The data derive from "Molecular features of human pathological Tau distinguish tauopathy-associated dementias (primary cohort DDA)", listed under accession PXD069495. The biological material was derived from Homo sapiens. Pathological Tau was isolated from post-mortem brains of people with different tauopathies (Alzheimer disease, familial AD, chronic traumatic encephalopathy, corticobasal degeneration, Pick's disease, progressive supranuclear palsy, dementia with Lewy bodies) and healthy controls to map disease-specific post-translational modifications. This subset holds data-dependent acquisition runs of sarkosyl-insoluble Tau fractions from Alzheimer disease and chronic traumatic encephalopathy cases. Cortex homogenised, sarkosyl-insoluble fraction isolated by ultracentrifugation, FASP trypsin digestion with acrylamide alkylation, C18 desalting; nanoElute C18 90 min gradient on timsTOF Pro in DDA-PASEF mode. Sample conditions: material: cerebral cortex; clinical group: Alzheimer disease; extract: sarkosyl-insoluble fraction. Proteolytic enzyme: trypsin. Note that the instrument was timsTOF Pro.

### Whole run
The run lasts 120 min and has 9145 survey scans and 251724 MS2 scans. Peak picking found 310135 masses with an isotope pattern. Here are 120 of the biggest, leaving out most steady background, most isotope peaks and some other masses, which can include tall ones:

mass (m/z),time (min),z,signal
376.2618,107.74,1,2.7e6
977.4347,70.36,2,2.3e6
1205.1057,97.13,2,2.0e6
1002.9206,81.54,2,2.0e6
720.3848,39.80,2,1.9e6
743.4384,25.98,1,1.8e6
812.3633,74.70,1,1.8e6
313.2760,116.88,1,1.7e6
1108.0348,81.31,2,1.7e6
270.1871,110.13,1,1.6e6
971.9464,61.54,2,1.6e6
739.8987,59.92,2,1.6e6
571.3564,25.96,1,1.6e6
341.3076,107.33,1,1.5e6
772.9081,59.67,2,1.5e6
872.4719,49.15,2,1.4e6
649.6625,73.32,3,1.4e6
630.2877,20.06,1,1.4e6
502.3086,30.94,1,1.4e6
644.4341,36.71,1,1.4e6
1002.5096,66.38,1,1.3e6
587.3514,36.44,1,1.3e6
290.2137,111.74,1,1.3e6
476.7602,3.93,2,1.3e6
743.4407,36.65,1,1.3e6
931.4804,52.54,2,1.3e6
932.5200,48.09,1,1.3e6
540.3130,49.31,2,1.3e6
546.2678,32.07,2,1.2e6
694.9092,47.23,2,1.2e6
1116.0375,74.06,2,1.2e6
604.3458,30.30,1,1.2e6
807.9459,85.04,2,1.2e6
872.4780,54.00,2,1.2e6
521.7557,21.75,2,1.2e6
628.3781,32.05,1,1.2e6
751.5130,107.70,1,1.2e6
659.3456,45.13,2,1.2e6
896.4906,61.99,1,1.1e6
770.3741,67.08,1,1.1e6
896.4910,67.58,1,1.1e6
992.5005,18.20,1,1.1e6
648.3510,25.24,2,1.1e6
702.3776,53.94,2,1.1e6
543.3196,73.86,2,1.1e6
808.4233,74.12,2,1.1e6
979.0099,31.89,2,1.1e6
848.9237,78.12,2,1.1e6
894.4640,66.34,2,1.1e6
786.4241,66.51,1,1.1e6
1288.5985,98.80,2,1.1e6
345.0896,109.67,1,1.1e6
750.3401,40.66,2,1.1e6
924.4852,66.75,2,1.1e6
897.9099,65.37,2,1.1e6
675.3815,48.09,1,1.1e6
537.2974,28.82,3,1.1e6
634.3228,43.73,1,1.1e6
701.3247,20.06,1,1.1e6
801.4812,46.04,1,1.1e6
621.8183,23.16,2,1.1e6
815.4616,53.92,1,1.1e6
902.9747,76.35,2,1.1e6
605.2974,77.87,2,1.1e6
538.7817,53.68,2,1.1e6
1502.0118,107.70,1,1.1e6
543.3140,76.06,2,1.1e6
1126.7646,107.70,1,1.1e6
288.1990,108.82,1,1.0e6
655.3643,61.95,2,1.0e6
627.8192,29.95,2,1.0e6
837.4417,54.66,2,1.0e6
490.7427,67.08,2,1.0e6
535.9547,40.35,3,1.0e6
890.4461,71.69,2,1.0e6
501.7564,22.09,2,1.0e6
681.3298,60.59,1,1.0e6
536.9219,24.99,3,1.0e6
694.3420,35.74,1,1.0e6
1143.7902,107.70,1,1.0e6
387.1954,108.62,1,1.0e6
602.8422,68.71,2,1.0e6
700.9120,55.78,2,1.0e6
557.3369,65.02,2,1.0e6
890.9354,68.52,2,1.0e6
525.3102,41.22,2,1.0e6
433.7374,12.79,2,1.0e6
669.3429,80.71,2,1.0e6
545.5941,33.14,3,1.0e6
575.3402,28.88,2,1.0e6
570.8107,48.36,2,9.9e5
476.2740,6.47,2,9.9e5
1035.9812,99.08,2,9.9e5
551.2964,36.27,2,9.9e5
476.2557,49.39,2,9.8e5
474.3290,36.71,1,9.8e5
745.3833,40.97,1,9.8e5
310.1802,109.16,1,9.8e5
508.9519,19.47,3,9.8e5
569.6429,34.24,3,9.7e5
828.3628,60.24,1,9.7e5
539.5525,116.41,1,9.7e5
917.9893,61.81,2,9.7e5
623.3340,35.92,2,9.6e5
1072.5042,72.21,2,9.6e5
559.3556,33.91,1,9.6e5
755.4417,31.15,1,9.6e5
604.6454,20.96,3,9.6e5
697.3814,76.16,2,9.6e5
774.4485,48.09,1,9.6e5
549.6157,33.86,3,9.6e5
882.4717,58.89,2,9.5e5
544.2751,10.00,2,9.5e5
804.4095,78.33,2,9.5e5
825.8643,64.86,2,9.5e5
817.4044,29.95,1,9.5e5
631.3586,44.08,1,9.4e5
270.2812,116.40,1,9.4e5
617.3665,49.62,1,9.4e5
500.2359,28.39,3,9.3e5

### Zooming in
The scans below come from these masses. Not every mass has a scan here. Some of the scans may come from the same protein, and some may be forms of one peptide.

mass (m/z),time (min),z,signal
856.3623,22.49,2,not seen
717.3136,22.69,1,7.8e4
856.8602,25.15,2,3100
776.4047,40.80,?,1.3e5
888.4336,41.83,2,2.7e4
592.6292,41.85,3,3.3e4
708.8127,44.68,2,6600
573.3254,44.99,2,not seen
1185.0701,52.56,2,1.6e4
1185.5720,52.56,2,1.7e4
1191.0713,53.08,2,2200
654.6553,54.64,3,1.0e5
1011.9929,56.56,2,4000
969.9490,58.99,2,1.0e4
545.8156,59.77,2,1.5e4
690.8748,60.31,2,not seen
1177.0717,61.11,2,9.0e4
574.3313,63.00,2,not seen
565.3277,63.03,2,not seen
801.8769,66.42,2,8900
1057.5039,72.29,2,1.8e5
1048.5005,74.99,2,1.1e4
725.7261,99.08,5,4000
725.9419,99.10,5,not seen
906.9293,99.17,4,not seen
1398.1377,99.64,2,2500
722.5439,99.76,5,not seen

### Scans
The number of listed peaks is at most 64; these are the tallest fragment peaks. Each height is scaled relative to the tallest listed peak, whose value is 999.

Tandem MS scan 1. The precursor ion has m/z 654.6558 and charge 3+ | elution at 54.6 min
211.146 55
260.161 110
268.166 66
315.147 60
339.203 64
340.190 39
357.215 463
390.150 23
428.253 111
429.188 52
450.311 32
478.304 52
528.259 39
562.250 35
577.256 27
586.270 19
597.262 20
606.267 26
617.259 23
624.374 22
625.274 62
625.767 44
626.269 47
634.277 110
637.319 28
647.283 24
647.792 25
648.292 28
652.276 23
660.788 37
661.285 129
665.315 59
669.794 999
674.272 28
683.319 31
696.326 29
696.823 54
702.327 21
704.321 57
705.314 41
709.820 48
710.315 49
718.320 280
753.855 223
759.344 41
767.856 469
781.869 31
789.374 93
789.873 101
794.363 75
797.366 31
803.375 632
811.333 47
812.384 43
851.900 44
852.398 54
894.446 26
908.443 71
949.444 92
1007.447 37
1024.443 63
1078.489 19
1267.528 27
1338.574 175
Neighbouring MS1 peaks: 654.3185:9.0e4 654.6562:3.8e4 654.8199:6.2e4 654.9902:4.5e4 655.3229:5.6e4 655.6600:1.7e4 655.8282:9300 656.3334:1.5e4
Interpreted peaks: 260.161 [y2 +LQ], 357.215 [y3 +P], 428.253 [y4 +A], 624.374 [y6 +PV], 315.147 [b2 +WQ], 429.188 [b3 +N], 528.259 [b4 +V], 665.315 [b5 +H], 812.384 [b6 +F], 949.444 [b7 +H], 562.250 [b8(2+) +C(pam)], 634.277 [b10(2+) +SG], 1338.574 [b11 +A], 669.794 [b11(2+)], 718.320 [b12(2+) +P], 767.856 [b13(2+) +V], 803.375 [b14(2+) +A], 851.900 [b15(2+) +P], 908.443 [b16(2+) +L], 339.203 [y3-18], 340.190 [y3-17], 648.292 [b5-17], 625.274 [b10-18(2+)], 625.767 [b10-17(2+)], 660.788 [b11-18(2+)], 661.285 [b11-17(2+)], 759.344 [b13-17(2+)], 637.319 [a5], 211.146 [internal PL], 268.166 [internal APV], 478.304 [internal PVAPL], 626.269 [b10-17(2+) iso1], 852.398 [b15(2+) iso1]
Candidates, best first:
1. WQNVHFHC(pam)SGAPVAPLQ 99%
Source protein: Calcium/calmodulin-dependent protein kinase type II subunit beta (CAMK2B, Q13554)

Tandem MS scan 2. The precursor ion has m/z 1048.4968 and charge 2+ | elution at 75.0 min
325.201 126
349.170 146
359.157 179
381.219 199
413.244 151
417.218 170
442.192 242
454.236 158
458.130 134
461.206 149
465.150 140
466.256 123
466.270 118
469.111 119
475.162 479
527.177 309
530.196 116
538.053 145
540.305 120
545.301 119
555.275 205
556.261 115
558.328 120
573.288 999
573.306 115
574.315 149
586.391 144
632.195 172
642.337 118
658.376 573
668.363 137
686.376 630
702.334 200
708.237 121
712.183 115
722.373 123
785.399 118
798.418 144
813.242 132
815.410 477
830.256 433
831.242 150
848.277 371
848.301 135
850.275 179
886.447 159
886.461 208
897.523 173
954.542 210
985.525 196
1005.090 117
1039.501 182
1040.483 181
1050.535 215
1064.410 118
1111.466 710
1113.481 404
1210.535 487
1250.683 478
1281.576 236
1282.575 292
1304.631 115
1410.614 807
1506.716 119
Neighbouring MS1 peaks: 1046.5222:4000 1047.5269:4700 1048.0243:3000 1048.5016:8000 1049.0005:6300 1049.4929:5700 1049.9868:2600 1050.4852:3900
Interpreted peaks: 381.219 [y3 +YAK], 1111.466 [y10], 1210.535 [y11 +V], 1281.576 [y12 +A], 1410.614 [y13 +E], 573.288 [b5], 686.376 [b6 +I], 815.410 [b7 +E], 886.447 [b8 +A], 985.525 [b9 +V], 442.192 [b4-18], 555.275 [b5-18], 556.261 [b5-17], 668.363 [b6-18], 658.376 [a6], 1039.501 [parent-18(2+)], 359.157 [internal TEQ], 1282.575 [y12 iso1]
Candidates, best first:
1. TTEQLIEAVN(-nh3)NGDFEAYAK 20%
2. TTEQLIEAVNN(-nh3)GDFEAYAK 20%
Same sequence; the site is what is uncertain.
Source protein: Calcium/calmodulin-dependent protein kinase type II subunit beta (CAMK2B, Q13554), if the peptide is right

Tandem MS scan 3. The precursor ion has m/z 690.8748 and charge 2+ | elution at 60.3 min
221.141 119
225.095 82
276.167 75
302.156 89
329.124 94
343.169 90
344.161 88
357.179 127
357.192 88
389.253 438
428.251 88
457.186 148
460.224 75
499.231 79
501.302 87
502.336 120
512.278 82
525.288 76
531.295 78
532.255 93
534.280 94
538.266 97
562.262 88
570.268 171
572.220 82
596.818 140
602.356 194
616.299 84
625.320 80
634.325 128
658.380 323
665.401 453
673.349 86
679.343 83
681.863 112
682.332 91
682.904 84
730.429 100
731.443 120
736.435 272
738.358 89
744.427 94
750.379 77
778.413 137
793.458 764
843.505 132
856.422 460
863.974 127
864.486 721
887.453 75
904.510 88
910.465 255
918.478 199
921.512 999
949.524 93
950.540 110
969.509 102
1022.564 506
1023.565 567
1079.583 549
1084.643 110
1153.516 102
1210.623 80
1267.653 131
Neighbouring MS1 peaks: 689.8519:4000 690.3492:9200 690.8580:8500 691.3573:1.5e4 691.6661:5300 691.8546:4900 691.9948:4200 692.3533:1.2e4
Interpreted peaks: 276.167 [y2 +TR], 389.253 [y3 +L], 502.336 [y4 +I], 665.401 [y5 +Y], 736.435 [y6 +A], 793.458 [y7 +G], 864.486 [y8 +A], 921.512 [y9 +G], 1022.564 [y10 +T], 1079.583 [y11 +G], 1210.623 [y12 +M], 1267.653 [y13 +G], 634.325 [y13(2+)], 302.156 [b3 +IGM], 460.224 [b5 +GT], 531.295 [y11-18(2+)], 596.818 [y12-18(2+)], 625.320 [y13-18(2+)], 499.231 [b6-18], 570.268 [b7-18], 681.863 [parent-18(2+)], 1023.565 [y10 iso1]
Candidates, best first:
1. IGMGTGAGAYILTR 99%
Source protein: Protein NDRG1 (NDRG1, Q92597)

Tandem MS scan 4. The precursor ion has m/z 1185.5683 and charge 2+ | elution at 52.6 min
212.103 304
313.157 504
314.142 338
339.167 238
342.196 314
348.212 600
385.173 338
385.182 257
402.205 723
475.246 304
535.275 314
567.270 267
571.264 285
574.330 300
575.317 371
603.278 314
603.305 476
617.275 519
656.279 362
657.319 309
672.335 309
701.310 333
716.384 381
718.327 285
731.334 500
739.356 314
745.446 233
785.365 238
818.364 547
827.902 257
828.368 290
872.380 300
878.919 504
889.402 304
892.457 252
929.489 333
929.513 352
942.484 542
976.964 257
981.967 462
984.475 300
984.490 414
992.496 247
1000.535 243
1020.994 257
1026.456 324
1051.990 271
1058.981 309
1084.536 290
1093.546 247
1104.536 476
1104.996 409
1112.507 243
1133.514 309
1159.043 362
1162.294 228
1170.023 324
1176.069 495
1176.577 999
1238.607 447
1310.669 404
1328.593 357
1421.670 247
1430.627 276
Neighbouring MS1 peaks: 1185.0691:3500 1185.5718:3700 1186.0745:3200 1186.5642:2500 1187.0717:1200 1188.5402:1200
Interpreted peaks: 475.246 [y4], 574.330 [y5 +V], 992.496 [y9], 1093.546 [y10 +T], 984.475 [y20(2+)], 402.205 [b4], 889.402 [b9], 1112.507 [y23-17(2+)], 212.103 [b2-18], 313.157 [b3-18], 385.173 [b4-17], 785.365 [b8-17], 872.380 [b9-17], 1176.069 [parent-18(2+)], 1176.577 [parent-17(2+)]
Candidates, best first:
1. QTTAPATMSTAASGTTM(ox)GLVEQAK with an M+1 precursor 35%
2. Q(deam)TTAPATMSTAASGTTM(ox)GLVEQAK 15%
Either deamidation, or the instrument picked a heavier isotope.
Source protein: Calcium/calmodulin-dependent protein kinase type II subunit beta (CAMK2B, Q13554), if the peptide is right

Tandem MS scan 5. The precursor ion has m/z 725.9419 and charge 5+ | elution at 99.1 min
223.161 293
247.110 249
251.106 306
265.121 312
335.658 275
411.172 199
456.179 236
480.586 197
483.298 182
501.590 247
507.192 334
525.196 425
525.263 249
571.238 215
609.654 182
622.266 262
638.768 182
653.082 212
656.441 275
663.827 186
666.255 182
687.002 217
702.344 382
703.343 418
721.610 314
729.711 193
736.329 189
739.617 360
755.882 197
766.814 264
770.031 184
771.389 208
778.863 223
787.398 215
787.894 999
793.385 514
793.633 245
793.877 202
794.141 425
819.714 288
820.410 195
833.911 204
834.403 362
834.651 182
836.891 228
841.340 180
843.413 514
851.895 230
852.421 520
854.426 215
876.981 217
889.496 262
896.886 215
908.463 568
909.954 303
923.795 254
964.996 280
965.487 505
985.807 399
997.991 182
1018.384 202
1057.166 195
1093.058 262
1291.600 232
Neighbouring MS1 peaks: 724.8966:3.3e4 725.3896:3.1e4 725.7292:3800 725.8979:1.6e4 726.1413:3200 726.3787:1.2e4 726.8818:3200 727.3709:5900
Interpreted peaks: 702.344 [y11(2+)], 501.590 [y12(3+) +V], 787.398 [y13(2+) +A], 525.263 [y13(3+)], 908.463 [y15(2+) +LE], 964.996 [y16(2+) +I], 1093.058 [y18(2+) +QQ], 1057.166 [y27(3+)], 456.179 [b3 +EYY], 843.413 [y14-17(2+)], 525.196 [b4-18], 896.886 [b15-17(2+)], 265.121 [a2], 787.894 [y13(2+) iso1]
Candidates, best first:
1. EYYSEADASHC(pam)IQQILEAVLHC(pam)HQM(ox)GVVHR with an M+1 precursor 40%
2. EYYSEADASHC(pam)IQQILEAVLHC(pam)HQ(deam)M(ox)GVVHR 10%
Either deamidation, or the instrument picked a heavier isotope.
Source protein: Calcium/calmodulin-dependent protein kinase type II subunit beta (CAMK2B, Q13554) (or a close relative), if the peptide is right

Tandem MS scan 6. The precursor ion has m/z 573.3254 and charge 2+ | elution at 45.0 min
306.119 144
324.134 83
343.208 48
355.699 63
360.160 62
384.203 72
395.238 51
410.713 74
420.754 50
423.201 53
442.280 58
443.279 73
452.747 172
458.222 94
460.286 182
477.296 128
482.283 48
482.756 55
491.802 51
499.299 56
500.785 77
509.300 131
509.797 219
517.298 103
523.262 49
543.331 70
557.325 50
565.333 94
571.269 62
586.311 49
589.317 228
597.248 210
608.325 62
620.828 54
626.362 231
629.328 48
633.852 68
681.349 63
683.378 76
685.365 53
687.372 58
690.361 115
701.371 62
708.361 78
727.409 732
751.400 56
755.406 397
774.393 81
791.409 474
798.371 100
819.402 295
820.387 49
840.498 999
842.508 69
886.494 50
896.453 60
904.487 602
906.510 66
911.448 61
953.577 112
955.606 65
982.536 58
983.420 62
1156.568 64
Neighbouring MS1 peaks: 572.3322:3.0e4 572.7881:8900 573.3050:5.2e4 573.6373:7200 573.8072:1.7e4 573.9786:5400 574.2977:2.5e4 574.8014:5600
Interpreted peaks: 442.280 [y4], 589.317 [y5 +M(ox)], 690.361 [y6 +T], 791.409 [y7 +T], 904.487 [y8 +L], 452.747 [y8(2+)], 509.300 [y9(2+) +I], 557.325 [b6], 626.362 [y6-64], 727.409 [y7-64], 774.393 [y7-17], 840.498 [y8-64], 886.494 [y8-18], 420.754 [y8-64(2+)], 953.577 [y9-64], 477.296 [y9-64(2+)], 500.785 [y9-17(2+)]
Candidates, best first:
1. GAILTTM(ox)LAT(-h2o)R 75%
2. GAILTT(-h2o)M(ox)LATR 5%
Same sequence; the site is what is uncertain.
Source protein: Calcium/calmodulin-dependent protein kinase type II subunit beta (CAMK2B, Q13554) (or a close relative), if the peptide is right

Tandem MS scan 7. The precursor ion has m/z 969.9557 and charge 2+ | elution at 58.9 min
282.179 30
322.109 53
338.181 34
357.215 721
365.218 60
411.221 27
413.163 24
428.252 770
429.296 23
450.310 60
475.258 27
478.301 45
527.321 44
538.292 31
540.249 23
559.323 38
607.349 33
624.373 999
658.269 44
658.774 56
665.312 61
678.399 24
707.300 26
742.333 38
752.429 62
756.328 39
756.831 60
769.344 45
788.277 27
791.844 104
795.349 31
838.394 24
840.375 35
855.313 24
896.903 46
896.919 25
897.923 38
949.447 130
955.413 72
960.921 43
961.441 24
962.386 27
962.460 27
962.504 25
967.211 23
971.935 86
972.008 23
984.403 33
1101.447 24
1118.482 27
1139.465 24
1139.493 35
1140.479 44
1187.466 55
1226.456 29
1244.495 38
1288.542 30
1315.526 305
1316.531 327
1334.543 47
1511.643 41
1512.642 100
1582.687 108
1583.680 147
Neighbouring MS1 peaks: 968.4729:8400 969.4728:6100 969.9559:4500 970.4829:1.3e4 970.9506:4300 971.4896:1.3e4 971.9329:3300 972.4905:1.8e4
Relative to scan 1, the neutral mass is about 23.05 Da lighter. Shared peaks include scan 1's b5, b7, y3, y4 and y6. Moved by the same mass, divided by the ion's charge: scan 1's b11 to 1315.526, b11(2+) to 658.269, b13(2+) to 756.328, b14(2+) to 791.844, b15(2+) to 840.375.
Interpreted peaks: 357.215 [y3 +PLQ], 428.252 [y4 +A], 527.321 [y5 +V], 624.373 [y6 +P], 752.429 [y8 +GA], 665.312 [b5], 949.447 [b7 +FH], 1187.466 [b9 +C(triox)S], 1244.495 [b10 +G], 1315.526 [b11 +A], 658.269 [b11(2+)], 1511.643 [b13 +PV], 756.328 [b13(2+)], 1582.687 [b14 +A], 791.844 [b14(2+)], 840.375 [b15(2+) +P], 896.919 [b16(2+) +L], 411.221 [y4-17], 607.349 [y6-17], 795.349 [b6-17], 961.441 [parent-17(2+)], 282.179 [internal APL], 365.218 [internal PVAP], 478.301 [internal PVAPL], 658.774 [b11(2+) iso1], 756.831 [b13(2+) iso1], 1316.531 [b11 iso1], 1583.680 [b14 iso1]
Candidates, best first:
1. WQNVHFHC(triox)SGAPVAPLQ 85%
Source protein: Calcium/calmodulin-dependent protein kinase type II subunit beta (CAMK2B, Q13554)

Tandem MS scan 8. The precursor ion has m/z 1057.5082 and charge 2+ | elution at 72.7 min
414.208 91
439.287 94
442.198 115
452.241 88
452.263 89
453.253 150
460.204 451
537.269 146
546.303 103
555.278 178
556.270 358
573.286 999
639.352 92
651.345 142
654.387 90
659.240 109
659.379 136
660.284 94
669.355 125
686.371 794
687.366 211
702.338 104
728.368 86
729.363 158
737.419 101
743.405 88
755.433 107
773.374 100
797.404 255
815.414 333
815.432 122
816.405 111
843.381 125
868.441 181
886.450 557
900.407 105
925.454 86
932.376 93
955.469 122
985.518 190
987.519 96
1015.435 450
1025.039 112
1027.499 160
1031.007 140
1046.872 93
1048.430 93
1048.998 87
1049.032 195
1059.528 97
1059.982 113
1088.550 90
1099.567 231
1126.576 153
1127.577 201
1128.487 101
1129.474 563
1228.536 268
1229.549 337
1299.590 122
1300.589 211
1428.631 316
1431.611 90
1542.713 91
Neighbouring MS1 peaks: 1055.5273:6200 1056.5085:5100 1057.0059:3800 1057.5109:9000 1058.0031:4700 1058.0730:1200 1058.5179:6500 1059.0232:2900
Interpreted peaks: 452.241 [y4], 728.368 [y6 +FE], 843.381 [y7 +D], 900.407 [y8 +G], 1015.435 [y9 +N(deam)], 1129.474 [y10 +N], 1228.536 [y11 +V], 1299.590 [y12 +A], 1428.631 [y13 +E], 460.204 [b4], 573.286 [b5 +L], 686.371 [b6 +I], 815.414 [b7 +E], 886.450 [b8 +A], 985.518 [b9 +V], 1099.567 [b10 +N], 442.198 [b4-18], 555.278 [b5-18], 556.270 [b5-17], 669.355 [b6-17], 797.404 [b7-18], 868.441 [b8-18], 1048.998 [parent-17(2+)], 1229.549 [y11 iso1]
Candidates, best first:
1. TTEQLIEAVNN(deam)GDFEAYAK 98%
Source protein: Calcium/calmodulin-dependent protein kinase type II subunit beta (CAMK2B, Q13554)

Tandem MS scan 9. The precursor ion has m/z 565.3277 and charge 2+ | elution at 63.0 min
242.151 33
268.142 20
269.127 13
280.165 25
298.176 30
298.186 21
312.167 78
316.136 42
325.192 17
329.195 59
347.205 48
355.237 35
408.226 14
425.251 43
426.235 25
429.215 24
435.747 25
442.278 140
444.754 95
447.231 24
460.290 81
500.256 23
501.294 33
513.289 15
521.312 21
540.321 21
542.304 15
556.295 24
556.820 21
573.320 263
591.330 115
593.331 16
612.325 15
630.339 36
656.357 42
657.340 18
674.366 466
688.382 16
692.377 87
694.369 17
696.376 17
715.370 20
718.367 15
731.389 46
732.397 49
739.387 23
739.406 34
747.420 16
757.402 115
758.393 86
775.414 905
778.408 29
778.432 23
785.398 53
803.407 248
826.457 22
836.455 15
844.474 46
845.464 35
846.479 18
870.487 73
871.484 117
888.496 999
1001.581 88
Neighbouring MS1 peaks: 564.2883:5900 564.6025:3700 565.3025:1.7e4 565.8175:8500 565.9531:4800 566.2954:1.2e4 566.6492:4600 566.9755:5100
Interpreted peaks: -
Candidates, best first: unassigned

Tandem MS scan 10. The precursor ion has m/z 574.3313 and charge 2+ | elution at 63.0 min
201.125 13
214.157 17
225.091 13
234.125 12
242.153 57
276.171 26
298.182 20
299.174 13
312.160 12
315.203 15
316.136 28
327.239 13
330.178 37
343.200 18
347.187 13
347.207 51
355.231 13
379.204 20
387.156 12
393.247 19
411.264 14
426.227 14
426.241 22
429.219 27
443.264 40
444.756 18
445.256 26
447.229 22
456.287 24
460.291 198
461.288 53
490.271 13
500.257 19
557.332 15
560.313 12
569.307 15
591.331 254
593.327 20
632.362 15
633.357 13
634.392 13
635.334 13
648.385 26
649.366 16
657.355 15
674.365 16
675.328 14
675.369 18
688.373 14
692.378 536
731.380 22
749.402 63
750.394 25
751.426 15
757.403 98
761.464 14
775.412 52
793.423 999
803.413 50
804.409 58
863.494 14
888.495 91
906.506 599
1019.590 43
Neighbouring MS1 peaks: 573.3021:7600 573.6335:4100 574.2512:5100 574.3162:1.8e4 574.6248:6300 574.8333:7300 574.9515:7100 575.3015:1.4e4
Interpreted peaks: 276.171 [y2 +TR], 347.207 [y3 +A], 460.291 [y4 +L], 591.331 [y5 +M], 692.378 [y6 +T], 793.423 [y7 +T], 906.506 [y8 +L], 1019.590 [y9 +I], 242.153 [b3 +GAI], 355.231 [b4 +L], 456.287 [b5 +T], 557.332 [b6 +T], 688.373 [b7 +M], 330.178 [y3-17], 443.264 [y4-17], 674.365 [y6-18], 775.412 [y7-18], 888.495 [y8-18], 444.756 [y8-18(2+)], 214.157 [a3], 327.239 [a4], 447.229 [internal LTTM]
Candidates, best first:
1. GAILTTMLATR 99%
Source protein: Calcium/calmodulin-dependent protein kinase type II subunit beta (CAMK2B, Q13554) (or a close relative)

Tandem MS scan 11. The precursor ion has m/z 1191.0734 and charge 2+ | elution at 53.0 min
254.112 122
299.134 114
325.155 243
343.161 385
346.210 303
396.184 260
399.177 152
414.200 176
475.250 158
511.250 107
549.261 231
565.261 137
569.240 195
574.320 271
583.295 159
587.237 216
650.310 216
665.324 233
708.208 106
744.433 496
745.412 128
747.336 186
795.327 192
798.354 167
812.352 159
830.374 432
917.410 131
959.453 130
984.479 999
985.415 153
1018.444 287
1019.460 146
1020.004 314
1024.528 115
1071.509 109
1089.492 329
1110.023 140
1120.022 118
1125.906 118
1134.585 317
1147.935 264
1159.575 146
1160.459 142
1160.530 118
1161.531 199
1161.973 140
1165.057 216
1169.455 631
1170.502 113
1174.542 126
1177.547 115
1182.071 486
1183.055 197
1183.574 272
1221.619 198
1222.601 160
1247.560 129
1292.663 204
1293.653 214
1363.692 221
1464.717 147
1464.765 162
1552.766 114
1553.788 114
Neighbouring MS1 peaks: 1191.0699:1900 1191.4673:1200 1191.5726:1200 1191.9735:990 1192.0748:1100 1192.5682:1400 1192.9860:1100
Interpreted peaks: 346.210 [y3 +QAK], 475.250 [y4 +E], 574.320 [y5 +V], 744.433 [y7 +GL], 1134.585 [y11], 1221.619 [y12 +S], 1292.663 [y13 +A], 1363.692 [y14 +A], 830.374 [b8], 917.410 [b9 +S], 1018.444 [b10 +T], 1089.492 [b11 +A], 1160.530 [b12 +A], 1247.560 [b13 +S], 812.352 [b8-18], 1182.071 [parent-18(2+)]
Candidates, best first:
1. (fo)-QTTAPATMSTAASGTTMGLVEQAK 40%
Source protein: Calcium/calmodulin-dependent protein kinase type II subunit beta (CAMK2B, Q13554), if the peptide is right

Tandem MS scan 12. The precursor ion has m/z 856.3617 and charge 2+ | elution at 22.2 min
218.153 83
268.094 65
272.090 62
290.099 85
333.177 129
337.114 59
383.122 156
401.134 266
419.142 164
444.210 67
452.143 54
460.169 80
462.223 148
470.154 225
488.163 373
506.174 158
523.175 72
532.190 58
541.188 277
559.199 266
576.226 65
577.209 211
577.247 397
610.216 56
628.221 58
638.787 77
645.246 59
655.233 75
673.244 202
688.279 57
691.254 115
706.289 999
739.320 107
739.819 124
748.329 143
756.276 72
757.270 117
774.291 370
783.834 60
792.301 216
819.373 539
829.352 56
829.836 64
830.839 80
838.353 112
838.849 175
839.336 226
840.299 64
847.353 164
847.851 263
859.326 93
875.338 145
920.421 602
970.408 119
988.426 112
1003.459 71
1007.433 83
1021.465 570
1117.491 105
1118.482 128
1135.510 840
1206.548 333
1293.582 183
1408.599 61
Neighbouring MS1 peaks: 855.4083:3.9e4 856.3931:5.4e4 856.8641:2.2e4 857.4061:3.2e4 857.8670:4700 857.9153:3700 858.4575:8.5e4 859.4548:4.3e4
Interpreted peaks: 218.153 [y2 +AK], 333.177 [y3 +D], 462.223 [y4 +E], 577.247 [y5 +D], 706.289 [y6 +E], 819.373 [y7 +I], 920.421 [y8 +T], 1021.465 [y9 +T], 1135.510 [y10 +N], 1206.548 [y11 +A], 1293.582 [y12 +S], 1408.599 [y13 +D], 748.329 [y14(2+) +S], 419.142 [b4], 506.174 [b5 +S], 577.209 [b6 +A], 691.254 [b7 +N], 792.301 [b8 +T], 444.210 [y4-18], 688.279 [y6-18], 1003.459 [y9-18], 1117.491 [y10-18], 1118.482 [y10-17], 638.787 [y12-17(2+)], 739.320 [y14-18(2+)], 401.134 [b4-18], 488.163 [b5-18], 559.199 [b6-18], 673.244 [b7-18], 774.291 [b8-18], 875.338 [b9-18], 988.426 [b10-18], 847.353 [parent-18(2+)], 847.851 [parent-17(2+)], 272.090 [internal SSD-18], 290.099 [internal SSD], 739.819 [y14-18(2+) iso1]
Candidates, best first:
1. ESSDSANTTIEDEDAK 99%
Source protein: Calcium/calmodulin-dependent protein kinase type II subunit beta (CAMK2B, Q13554)

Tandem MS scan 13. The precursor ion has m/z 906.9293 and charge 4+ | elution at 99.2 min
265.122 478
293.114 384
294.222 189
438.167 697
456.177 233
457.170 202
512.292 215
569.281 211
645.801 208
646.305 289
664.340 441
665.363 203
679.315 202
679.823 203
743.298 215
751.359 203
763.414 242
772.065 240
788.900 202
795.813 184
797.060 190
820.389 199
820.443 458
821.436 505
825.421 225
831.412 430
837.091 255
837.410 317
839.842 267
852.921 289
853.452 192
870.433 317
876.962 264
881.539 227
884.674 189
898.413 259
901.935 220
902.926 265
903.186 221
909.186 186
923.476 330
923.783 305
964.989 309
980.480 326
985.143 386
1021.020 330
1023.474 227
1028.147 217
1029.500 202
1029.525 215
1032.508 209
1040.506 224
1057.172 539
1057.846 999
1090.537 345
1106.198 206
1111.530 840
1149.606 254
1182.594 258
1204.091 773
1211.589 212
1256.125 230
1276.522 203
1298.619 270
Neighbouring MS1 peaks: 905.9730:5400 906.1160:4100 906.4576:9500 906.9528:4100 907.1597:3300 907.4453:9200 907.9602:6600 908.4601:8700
Interpreted peaks: 645.801 [y10(2+)], 964.989 [y16(2+)], 1149.606 [y19(2+) +IQQ], 870.433 [y21(3+) +HC(pam)], 985.143 [y25(3+)], 1028.147 [y26(3+) +E], 1057.172 [y27(3+) +S], 1111.530 [y28(3+) +Y], 293.114 [b2 +EY], 456.177 [b3 +Y], 743.298 [b6 +SEA], 438.167 [b3-18], 839.842 [b14-18(2+)], 265.122 [a2], 646.305 [y10(2+) iso1]
Candidates, best first:
1. EYYSEADASHC(pam)IQQILEAVLHC(pam)HQM(ox)GVVHR 90%
Source protein: Calcium/calmodulin-dependent protein kinase type II subunit beta (CAMK2B, Q13554) (or a close relative)

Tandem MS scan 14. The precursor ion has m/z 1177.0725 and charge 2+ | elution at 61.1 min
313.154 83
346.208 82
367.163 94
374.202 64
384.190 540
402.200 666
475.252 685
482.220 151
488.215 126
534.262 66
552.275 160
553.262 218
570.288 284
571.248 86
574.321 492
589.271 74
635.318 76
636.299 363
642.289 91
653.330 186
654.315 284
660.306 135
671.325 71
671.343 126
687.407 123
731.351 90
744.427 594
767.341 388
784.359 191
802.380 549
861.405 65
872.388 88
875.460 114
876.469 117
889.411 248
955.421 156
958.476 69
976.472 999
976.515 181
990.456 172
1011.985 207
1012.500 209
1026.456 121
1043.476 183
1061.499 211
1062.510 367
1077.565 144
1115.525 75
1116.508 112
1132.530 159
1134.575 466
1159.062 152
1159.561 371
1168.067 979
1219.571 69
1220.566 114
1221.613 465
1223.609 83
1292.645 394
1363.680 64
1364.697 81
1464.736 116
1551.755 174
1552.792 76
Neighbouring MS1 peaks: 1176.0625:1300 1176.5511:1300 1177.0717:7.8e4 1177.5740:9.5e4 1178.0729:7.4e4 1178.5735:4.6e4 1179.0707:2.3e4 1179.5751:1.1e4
Interpreted peaks: 346.208 [y3 +QAK], 475.252 [y4 +E], 574.321 [y5 +V], 687.407 [y6 +L], 744.427 [y7 +G], 875.460 [y8 +M], 976.515 [y9 +T], 1077.565 [y10 +T], 1134.575 [y11 +G], 1221.613 [y12 +S], 1292.645 [y13 +A], 1363.680 [y14 +A], 1464.736 [y15 +T], 1551.755 [y16 +S], 976.472 [y20(2+)], 1011.985 [y21(2+) +A], 1062.510 [y22(2+) +T], 402.200 [b4], 570.288 [b6 +PA], 671.343 [b7 +T], 802.380 [b8 +M], 889.411 [b9 +S], 990.456 [b10 +T], 1061.499 [b11 +A], 1132.530 [b12 +A], 1219.571 [b13 +S], 313.154 [b3-18], 384.190 [b4-18], 482.220 [b5-17], 552.275 [b6-18], 553.262 [b6-17], 653.330 [b7-18], 654.315 [b7-17], 784.359 [b8-18], 872.388 [b9-17], 1043.476 [b11-18], 1115.525 [b12-17], 374.202 [a4], 1168.067 [parent-18(2+)], 488.215 [internal PATMS], 876.469 [y8 iso1]
Candidates, best first:
1. QTTAPATMSTAASGTTMGLVEQAK 99%
Source protein: Calcium/calmodulin-dependent protein kinase type II subunit beta (CAMK2B, Q13554)

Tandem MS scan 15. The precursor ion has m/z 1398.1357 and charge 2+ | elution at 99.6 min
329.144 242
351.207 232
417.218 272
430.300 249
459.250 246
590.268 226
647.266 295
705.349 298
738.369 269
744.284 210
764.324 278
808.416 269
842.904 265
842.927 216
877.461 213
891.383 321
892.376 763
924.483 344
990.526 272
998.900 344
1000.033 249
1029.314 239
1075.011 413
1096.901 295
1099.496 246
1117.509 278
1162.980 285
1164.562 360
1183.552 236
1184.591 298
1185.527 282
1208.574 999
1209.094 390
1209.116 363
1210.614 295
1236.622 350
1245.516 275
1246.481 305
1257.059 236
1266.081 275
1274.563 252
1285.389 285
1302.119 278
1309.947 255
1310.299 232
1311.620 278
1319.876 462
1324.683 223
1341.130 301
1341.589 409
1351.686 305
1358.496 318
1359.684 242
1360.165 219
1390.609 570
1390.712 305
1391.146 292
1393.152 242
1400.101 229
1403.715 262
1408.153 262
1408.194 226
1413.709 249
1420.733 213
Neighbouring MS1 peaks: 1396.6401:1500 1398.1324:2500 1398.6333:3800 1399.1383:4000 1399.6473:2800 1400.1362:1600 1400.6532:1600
Interpreted peaks: 459.250 [y3 +FHR], 891.383 [y7], 842.904 [y15(2+)], 1075.011 [y19(2+)], 1208.574 [y22(2+) +PGL], 1266.081 [y23(2+) +D], 1341.589 [y24(2+) +C(triox)], 647.266 [b6], 1390.609 [b13-18]
Candidates, best first:
1. IC(triox)DPGLTSFEPEALGNLVEGMDFHR 40%
Source protein: Calcium/calmodulin-dependent protein kinase type II subunit beta (CAMK2B, Q13554), if the peptide is right

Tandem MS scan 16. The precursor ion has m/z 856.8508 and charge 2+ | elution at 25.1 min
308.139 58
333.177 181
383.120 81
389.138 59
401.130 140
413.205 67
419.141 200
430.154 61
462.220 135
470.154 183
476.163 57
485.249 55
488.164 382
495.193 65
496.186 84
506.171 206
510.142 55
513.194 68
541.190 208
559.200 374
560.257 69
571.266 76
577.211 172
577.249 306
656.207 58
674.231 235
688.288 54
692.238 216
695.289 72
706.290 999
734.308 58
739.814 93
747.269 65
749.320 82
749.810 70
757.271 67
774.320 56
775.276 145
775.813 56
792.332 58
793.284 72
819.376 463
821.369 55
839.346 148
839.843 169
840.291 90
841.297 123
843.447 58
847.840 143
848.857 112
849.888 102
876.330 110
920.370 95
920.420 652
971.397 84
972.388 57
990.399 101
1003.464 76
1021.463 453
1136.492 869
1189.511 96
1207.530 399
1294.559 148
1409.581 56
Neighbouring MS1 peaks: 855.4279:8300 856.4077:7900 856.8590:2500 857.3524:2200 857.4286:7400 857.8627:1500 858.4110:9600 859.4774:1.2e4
Against scan 12, this peptide measures about 0.98 Da heavier. The peaks in common include scan 12's b6, y3, y4, y5, y6, y7, y8 and y9. Moved by the same mass: scan 12's b7 to 692.238, b8 to 793.284, y10 to 1136.492, y11 to 1207.530, y12 to 1294.559.
Interpreted peaks: 333.177 [y3 +DAK], 462.220 [y4 +E], 577.249 [y5 +D], 706.290 [y6 +E], 819.376 [y7 +I], 920.420 [y8 +T], 1021.463 [y9 +T], 1136.492 [y10 +N(deam)], 1207.530 [y11 +A], 1294.559 [y12 +S], 1409.581 [y13 +D], 792.332 [y15(2+) +SS], 419.141 [b4], 506.171 [b5 +S], 577.211 [b6 +A], 692.238 [b7 +N(deam)], 793.284 [b8 +T], 1003.464 [y9-18], 1189.511 [y11-18], 739.814 [y14-18(2+)], 401.130 [b4-18], 488.164 [b5-18], 559.200 [b6-18], 674.231 [b7-18], 775.276 [b8-18], 876.330 [b9-18], 990.399 [b10-17], 847.840 [parent-18(2+)]
Candidates, best first:
1. ESSDSAN(deam)TTIEDEDAK 99%
Source protein: Calcium/calmodulin-dependent protein kinase type II subunit beta (CAMK2B, Q13554)

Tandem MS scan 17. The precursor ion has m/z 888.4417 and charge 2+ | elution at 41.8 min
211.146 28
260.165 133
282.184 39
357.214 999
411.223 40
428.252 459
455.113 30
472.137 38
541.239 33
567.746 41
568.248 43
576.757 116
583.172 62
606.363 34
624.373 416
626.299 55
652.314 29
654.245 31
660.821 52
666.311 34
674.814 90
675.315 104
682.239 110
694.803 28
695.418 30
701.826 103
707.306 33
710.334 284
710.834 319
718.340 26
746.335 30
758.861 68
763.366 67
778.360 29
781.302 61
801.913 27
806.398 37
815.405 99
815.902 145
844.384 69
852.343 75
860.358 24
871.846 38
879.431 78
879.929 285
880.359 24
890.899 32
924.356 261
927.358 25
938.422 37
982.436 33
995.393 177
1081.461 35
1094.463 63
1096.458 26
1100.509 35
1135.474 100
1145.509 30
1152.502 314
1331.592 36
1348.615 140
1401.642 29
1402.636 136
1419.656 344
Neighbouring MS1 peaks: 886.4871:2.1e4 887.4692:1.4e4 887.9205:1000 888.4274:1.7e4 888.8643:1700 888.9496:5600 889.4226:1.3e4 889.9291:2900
Relative to scan 1, this peptide measures about 186.08 Da lighter. Shared peaks include that scan's y2, y3, y4 and y6. Moved by the same mass, divided by the ion's charge: that scan's b6 to 626.299 (b5 here), b7 to 763.366 (b6 here), b10(2+) to 541.239 (b9(2+) here), b11 to 1152.502 (b10 here), b11(2+) to 576.757 (b10(2+) here).
Interpreted peaks: 260.165 [y2 +LQ], 357.214 [y3 +P], 428.252 [y4 +A], 624.373 [y6 +PV], 695.418 [y7 +A], 626.299 [b5], 763.366 [b6 +H], 1081.461 [b9 +C(pam)SG], 541.239 [b9(2+)], 1152.502 [b10 +A], 576.757 [b10(2+)], 1348.615 [b12 +PV], 674.814 [b12(2+)], 1419.656 [b13 +A], 710.334 [b13(2+)], 758.861 [b14(2+) +P], 815.405 [b15(2+) +L], 411.223 [y4-17], 815.902 [y15-17(2+)], 746.335 [b6-17], 1135.474 [b10-17], 567.746 [b10-18(2+)], 568.248 [b10-17(2+)], 1331.592 [b12-17], 666.311 [b12-17(2+)], 1401.642 [b13-18], 1402.636 [b13-17], 701.826 [b13-17(2+)], 806.398 [b15-18(2+)], 879.431 [parent-18(2+)], 879.929 [parent-17(2+)], 211.146 [internal PL], 282.184 [internal APL], 675.315 [b12(2+) iso1], 710.834 [b13(2+) iso1]
Candidates, best first:
1. QNVHFHC(pam)SGAPVAPLQ 99%
Source protein: Calcium/calmodulin-dependent protein kinase type II subunit beta (CAMK2B, Q13554)

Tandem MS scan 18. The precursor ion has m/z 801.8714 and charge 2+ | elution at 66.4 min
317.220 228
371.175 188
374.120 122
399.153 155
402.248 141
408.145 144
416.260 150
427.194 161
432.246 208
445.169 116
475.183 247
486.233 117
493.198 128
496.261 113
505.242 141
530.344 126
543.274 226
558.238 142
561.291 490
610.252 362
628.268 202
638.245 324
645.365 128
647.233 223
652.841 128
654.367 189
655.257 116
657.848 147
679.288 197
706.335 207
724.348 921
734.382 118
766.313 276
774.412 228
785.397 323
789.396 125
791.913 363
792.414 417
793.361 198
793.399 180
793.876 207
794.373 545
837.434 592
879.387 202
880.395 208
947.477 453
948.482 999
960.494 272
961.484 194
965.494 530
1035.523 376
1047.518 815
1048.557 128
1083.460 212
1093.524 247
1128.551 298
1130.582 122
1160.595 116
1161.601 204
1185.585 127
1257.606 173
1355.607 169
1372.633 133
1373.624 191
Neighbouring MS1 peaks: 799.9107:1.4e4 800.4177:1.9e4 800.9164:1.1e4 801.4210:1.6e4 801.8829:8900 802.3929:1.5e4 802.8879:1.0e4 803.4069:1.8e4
Interpreted peaks: 317.220 [y3 +IGK], 432.246 [y4 +D], 561.291 [y5 +E], 724.348 [y6 +Y], 837.434 [y7 +L], 965.494 [y8 +Q], 1128.551 [y9 +Y], 1257.606 [y10 +E], 1372.633 [y11 +D], 475.183 [b4], 638.245 [b5 +Y], 766.313 [b6 +Q], 879.387 [b7 +L], 543.274 [y5-18], 706.335 [y6-18], 947.477 [y8-18], 948.482 [y8-17], 1355.607 [y11-17], 610.252 [a5], 793.361 [parent-17(2+)], 880.395 [b7 iso1]
Candidates, best first:
1. FT(-h2o)DEYQLYEDIGK 85%
Source protein: Calcium/calmodulin-dependent protein kinase type II subunit beta (CAMK2B, Q13554)

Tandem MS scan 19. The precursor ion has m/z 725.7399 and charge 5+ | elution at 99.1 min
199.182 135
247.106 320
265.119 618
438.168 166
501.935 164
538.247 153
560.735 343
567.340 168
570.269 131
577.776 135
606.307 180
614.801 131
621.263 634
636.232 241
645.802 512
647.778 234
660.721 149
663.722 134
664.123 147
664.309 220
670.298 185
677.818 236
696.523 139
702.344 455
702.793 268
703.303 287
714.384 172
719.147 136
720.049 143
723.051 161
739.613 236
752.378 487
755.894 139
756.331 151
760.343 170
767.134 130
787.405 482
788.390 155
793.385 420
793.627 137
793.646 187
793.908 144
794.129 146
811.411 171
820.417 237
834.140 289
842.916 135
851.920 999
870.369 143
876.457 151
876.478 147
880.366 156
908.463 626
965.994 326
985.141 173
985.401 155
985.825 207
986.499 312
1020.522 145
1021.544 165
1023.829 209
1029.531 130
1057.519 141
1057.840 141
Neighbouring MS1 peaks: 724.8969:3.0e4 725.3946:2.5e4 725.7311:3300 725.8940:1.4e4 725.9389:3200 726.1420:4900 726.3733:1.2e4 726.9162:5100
Interpreted peaks: 567.340 [y5], 714.384 [y6 +M(ox)], 645.802 [y10(2+)], 702.344 [y11(2+) +L], 787.405 [y13(2+) +AV], 851.920 [y14(2+) +E], 908.463 [y15(2+) +L], 985.141 [y25(3+)], 842.916 [y14-18(2+)], 1020.522 [y17-17(2+)], 438.168 [b3-18], 265.119 [a2]
Candidates, best first:
1. EYYSEADASHC(pam)IQQILEAVLHC(pam)HQM(ox)GVVHR 90%
Source protein: Calcium/calmodulin-dependent protein kinase type II subunit beta (CAMK2B, Q13554) (or a close relative)

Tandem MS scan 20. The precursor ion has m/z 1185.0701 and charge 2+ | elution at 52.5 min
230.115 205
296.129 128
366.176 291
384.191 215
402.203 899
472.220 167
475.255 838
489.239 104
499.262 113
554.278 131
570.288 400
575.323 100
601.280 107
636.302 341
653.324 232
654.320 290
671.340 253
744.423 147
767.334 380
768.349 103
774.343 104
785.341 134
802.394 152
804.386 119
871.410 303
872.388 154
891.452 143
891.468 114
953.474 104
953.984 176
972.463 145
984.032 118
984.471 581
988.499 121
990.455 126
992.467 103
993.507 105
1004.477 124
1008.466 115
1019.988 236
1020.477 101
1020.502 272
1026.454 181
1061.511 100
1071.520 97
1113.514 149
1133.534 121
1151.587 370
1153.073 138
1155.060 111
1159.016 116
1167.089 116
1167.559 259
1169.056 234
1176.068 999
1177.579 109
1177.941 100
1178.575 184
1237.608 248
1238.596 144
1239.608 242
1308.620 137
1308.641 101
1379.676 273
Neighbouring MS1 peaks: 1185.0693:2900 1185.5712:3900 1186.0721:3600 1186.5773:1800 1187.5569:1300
Compared with scan 14, this peptide measures about 16.00 Da heavier. The peaks in common include that scan's b4, b6, b7, b10, b11, y4 and y7. Moved by the same mass, divided by the ion's charge: that scan's y8 to 891.468, y12 to 1237.608, y13 to 1308.641, y14 to 1379.676, y20(2+) to 984.471.
Interpreted peaks: 475.255 [y4], 744.423 [y7 +GLV], 891.468 [y8 +M(ox)], 1237.608 [y12], 1308.641 [y13 +A], 1379.676 [y14 +A], 984.471 [y20(2+)], 1019.988 [y21(2+) +A], 230.115 [b2 +QT], 402.203 [b4 +TA], 570.288 [b6 +PA], 671.340 [b7 +T], 990.455 [b10 +MST], 1061.511 [b11 +A], 1133.534 [y11-17], 384.191 [b4-18], 653.324 [b7-18], 654.320 [b7-17], 785.341 [b8-17], 871.410 [b9-18], 872.388 [b9-17], 972.463 [b10-18], 1153.073 [parent-64(2+)], 1176.068 [parent-18(2+)]
Candidates, best first:
1. QTTAPATMSTAASGTTM(ox)GLVEQAK 90%
Source protein: Calcium/calmodulin-dependent protein kinase type II subunit beta (CAMK2B, Q13554)

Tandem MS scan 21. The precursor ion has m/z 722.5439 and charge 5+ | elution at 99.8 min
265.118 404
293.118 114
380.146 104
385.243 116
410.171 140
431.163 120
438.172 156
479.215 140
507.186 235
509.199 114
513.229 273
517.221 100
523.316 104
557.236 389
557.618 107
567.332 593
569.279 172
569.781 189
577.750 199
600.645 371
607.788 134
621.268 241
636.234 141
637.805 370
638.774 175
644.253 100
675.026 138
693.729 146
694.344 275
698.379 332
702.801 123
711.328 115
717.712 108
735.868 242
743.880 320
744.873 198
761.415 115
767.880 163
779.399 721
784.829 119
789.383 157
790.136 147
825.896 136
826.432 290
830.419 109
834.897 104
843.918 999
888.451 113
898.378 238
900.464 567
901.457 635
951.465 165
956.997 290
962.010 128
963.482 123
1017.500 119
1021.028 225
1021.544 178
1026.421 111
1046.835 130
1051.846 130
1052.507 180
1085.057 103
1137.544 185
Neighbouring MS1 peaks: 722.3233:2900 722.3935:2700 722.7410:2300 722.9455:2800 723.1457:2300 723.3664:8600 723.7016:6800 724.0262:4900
Compared with scan 19, this peptide measures about 15.98 Da lighter. Recurring here: that scan's y5. Moved by the same mass, divided by the ion's charge: that scan's y10(2+) to 637.805, y11(2+) to 694.344, y13(2+) to 779.399, y14(2+) to 843.918, y15(2+) to 900.464.
Interpreted peaks: 567.332 [y5], 698.379 [y6 +M], 826.432 [y7 +Q], 963.482 [y8 +H], 1137.544 [y9 +C(pam)], 569.279 [y9(2+)], 637.805 [y10(2+) +H], 694.344 [y11(2+) +L], 743.880 [y12(2+) +V], 779.399 [y13(2+) +A], 843.918 [y14(2+) +E], 900.464 [y15(2+) +L], 600.645 [y15(3+)], 956.997 [y16(2+) +I], 1021.028 [y17(2+) +Q], 1085.057 [y18(2+) +Q], 761.415 [y19(3+) +I], 1051.846 [y27(3+)], 293.118 [b2 +EY], 784.829 [b13(2+)], 438.172 [b3-18], 265.118 [a2], 380.146 [internal YSE], 569.781 [y9(2+) iso1]
Candidates, best first:
1. EYYSEADASHC(pam)IQQILEAVLHC(pam)HQMGVVHR 99%
Source protein: Calcium/calmodulin-dependent protein kinase type II subunit beta (CAMK2B, Q13554) (or a close relative)

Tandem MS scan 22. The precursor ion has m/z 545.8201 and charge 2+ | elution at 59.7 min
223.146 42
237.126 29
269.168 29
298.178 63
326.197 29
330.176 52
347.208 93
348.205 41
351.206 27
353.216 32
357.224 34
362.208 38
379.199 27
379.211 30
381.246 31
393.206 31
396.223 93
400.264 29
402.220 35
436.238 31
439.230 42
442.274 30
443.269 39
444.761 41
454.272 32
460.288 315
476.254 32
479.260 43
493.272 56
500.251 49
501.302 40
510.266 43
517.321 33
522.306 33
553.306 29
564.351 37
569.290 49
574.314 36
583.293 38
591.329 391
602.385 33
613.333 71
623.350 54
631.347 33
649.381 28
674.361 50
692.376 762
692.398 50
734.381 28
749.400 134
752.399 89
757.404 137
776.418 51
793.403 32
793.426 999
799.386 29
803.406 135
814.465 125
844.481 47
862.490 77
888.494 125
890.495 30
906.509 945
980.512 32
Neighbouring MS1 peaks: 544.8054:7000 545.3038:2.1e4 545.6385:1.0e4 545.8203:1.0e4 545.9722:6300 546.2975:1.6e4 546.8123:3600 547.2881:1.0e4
Compared with scan 10, the neutral mass is about 57.02 Da lighter. Recurring here: scan 10's y3, y4, y5, y6, y7 and y8. Shifted by that mass: that scan's b7 to 631.347 (b6 here).
Interpreted peaks: 347.208 [y3 +ATR], 460.288 [y4 +L], 591.329 [y5 +M], 692.376 [y6 +T], 793.426 [y7 +T], 906.509 [y8 +L], 631.347 [b6], 330.176 [y3-17], 442.274 [y4-18], 674.361 [y6-18], 888.494 [y8-18], 381.246 [b4-18], 613.333 [b6-18]
Candidates, best first:
1. AILTTMLATR 99%
Source protein: Calcium/calmodulin-dependent protein kinase type II subunit beta (CAMK2B, Q13554) (or a close relative)

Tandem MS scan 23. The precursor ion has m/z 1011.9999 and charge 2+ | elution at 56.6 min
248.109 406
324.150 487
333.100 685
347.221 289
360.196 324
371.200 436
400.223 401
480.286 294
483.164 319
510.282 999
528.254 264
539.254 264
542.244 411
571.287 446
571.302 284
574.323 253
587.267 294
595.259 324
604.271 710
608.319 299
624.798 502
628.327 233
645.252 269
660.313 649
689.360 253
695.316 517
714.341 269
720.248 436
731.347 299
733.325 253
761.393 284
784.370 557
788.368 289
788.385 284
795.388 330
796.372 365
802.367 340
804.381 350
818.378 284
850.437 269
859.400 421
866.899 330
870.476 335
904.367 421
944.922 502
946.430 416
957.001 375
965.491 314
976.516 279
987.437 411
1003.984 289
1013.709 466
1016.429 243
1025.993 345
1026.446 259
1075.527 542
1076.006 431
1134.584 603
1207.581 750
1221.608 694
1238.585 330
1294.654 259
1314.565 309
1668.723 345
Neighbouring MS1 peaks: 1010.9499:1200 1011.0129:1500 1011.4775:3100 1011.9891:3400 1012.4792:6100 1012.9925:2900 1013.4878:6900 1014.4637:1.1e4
Relative to scan 14, this peptide measures about 330.15 Da lighter. The peaks in common include that scan's y5, y9, y11 and y12. Shifted by that mass: that scan's b10 to 660.313 (b7 here), b11 to 731.347 (b8 here), b12 to 802.367 (b9 here).
Interpreted peaks: 574.323 [y5], 976.516 [y9], 1134.584 [y11 +GT], 1221.608 [y12 +S], 660.313 [b7], 731.347 [b8 +A], 802.367 [b9 +A], 946.430 [b11 +SG], 784.370 [b9-18]
Candidates, best first:
1. APATMSTAASGTTMGLVEQAK 60%
Source protein: Calcium/calmodulin-dependent protein kinase type II subunit beta (CAMK2B, Q13554), if the peptide is right

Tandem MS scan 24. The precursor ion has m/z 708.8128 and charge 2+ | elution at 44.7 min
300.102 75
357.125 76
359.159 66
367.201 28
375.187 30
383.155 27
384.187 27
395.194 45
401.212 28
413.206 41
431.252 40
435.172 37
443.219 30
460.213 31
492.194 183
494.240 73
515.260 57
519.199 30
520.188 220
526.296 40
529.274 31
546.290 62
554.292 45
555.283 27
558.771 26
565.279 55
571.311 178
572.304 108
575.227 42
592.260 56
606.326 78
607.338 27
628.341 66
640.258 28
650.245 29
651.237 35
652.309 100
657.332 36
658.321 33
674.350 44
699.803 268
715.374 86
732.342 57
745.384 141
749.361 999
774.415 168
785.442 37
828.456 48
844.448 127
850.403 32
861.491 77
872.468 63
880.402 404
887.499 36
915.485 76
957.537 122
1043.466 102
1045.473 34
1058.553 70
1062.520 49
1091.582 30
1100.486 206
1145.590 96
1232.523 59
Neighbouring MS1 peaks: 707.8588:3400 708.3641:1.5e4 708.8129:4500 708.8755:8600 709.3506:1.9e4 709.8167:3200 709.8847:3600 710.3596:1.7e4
Interpreted peaks: 494.240 [y4], 565.279 [y5 +A], 652.309 [y6 +S], 749.361 [y7 +P], 375.187 [y7(2+)], 880.402 [y8 +M], 1043.466 [y9 +Y], 1100.486 [y10 +G], 732.342 [y7-17], 300.102 [b3-17], 357.125 [b4-17], 519.199 [b5-18], 520.188 [b5-17], 650.245 [b6-18], 699.803 [parent-18(2+)]
Candidates, best first:
1. QGMGYMPSASMTR 99%
Source protein: Protein NDRG1 (NDRG1, Q92597) (or a close relative)

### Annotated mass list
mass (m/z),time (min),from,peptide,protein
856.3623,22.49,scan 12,ESSDSANTTIEDEDAK,CAMK2B
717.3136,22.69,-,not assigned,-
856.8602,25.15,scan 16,ESSDSAN(deam)TTIEDEDAK,CAMK2B
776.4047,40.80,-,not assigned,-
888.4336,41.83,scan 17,QNVHFHC(pam)SGAPVAPLQ,CAMK2B
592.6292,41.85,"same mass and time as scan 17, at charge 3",QNVHFHC(pam)SGAPVAPLQ,CAMK2B
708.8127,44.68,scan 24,QGMGYMPSASMTR,NDRG1 (or a close relative)
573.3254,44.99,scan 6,GAILTTM(ox)LAT(-h2o)R (uncertain),"CAMK2B (or a close relative), if the peptide is right"
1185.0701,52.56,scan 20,QTTAPATMSTAASGTTM(ox)GLVEQAK,CAMK2B
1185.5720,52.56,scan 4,QTTAPATMSTAASGTTM(ox)GLVEQAK with an M+1 precursor (only a guess),"CAMK2B, if the peptide is right"
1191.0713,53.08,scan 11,(fo)-QTTAPATMSTAASGTTMGLVEQAK (only a guess),"CAMK2B, if the peptide is right"
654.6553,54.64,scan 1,WQNVHFHC(pam)SGAPVAPLQ,CAMK2B
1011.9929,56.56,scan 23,APATMSTAASGTTMGLVEQAK (uncertain),"CAMK2B, if the peptide is right"
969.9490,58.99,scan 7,WQNVHFHC(triox)SGAPVAPLQ,CAMK2B
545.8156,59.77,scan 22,AILTTMLATR,CAMK2B (or a close relative)
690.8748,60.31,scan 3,IGMGTGAGAYILTR,NDRG1
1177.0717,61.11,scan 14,QTTAPATMSTAASGTTMGLVEQAK,CAMK2B
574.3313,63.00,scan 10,GAILTTMLATR,CAMK2B (or a close relative)
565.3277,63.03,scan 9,not assigned,-
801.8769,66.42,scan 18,FT(-h2o)DEYQLYEDIGK,CAMK2B
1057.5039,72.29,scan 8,TTEQLIEAVNN(deam)GDFEAYAK,CAMK2B
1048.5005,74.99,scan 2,TTEQLIEAVN(-nh3)NGDFEAYAK (only a guess),"CAMK2B, if the peptide is right"
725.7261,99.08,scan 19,EYYSEADASHC(pam)IQQILEAVLHC(pam)HQM(ox)GVVHR,CAMK2B (or a close relative)
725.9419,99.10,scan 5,EYYSEADASHC(pam)IQQILEAVLHC(pam)HQM(ox)GVVHR with an M+1 precursor (only a guess),"CAMK2B (or a close relative), if the peptide is right"
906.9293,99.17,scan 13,EYYSEADASHC(pam)IQQILEAVLHC(pam)HQM(ox)GVVHR,CAMK2B (or a close relative)
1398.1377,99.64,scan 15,IC(triox)DPGLTSFEPEALGNLVEGMDFHR (only a guess),"CAMK2B, if the peptide is right"
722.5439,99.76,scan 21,EYYSEADASHC(pam)IQQILEAVLHC(pam)HQMGVVHR,CAMK2B (or a close relative)

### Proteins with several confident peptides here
- Scans 1, 7, 8, 10, 12, 13, 14, 16, 17, 18, 19, 20, 21 and 22: 9 peptides of Calcium/calmodulin-dependent protein kinase type II subunit beta (CAMK2B, Q13554). These scans cover residues 10-22, 106-135, 302-312, 319-342, 393-408, 541-559 and 650-666 of its 666 residues. 3 of the peptides could also come from a close relative. Scans 2, 4, 5, 6, 11, 15 and 23 may belong here too.
- Scans 3 and 24: 2 peptides of Protein NDRG1 (NDRG1, Q92597). These scans cover residues 135-148 and 310-322 of its 394 residues. 1 of the peptides could also come from a close relative.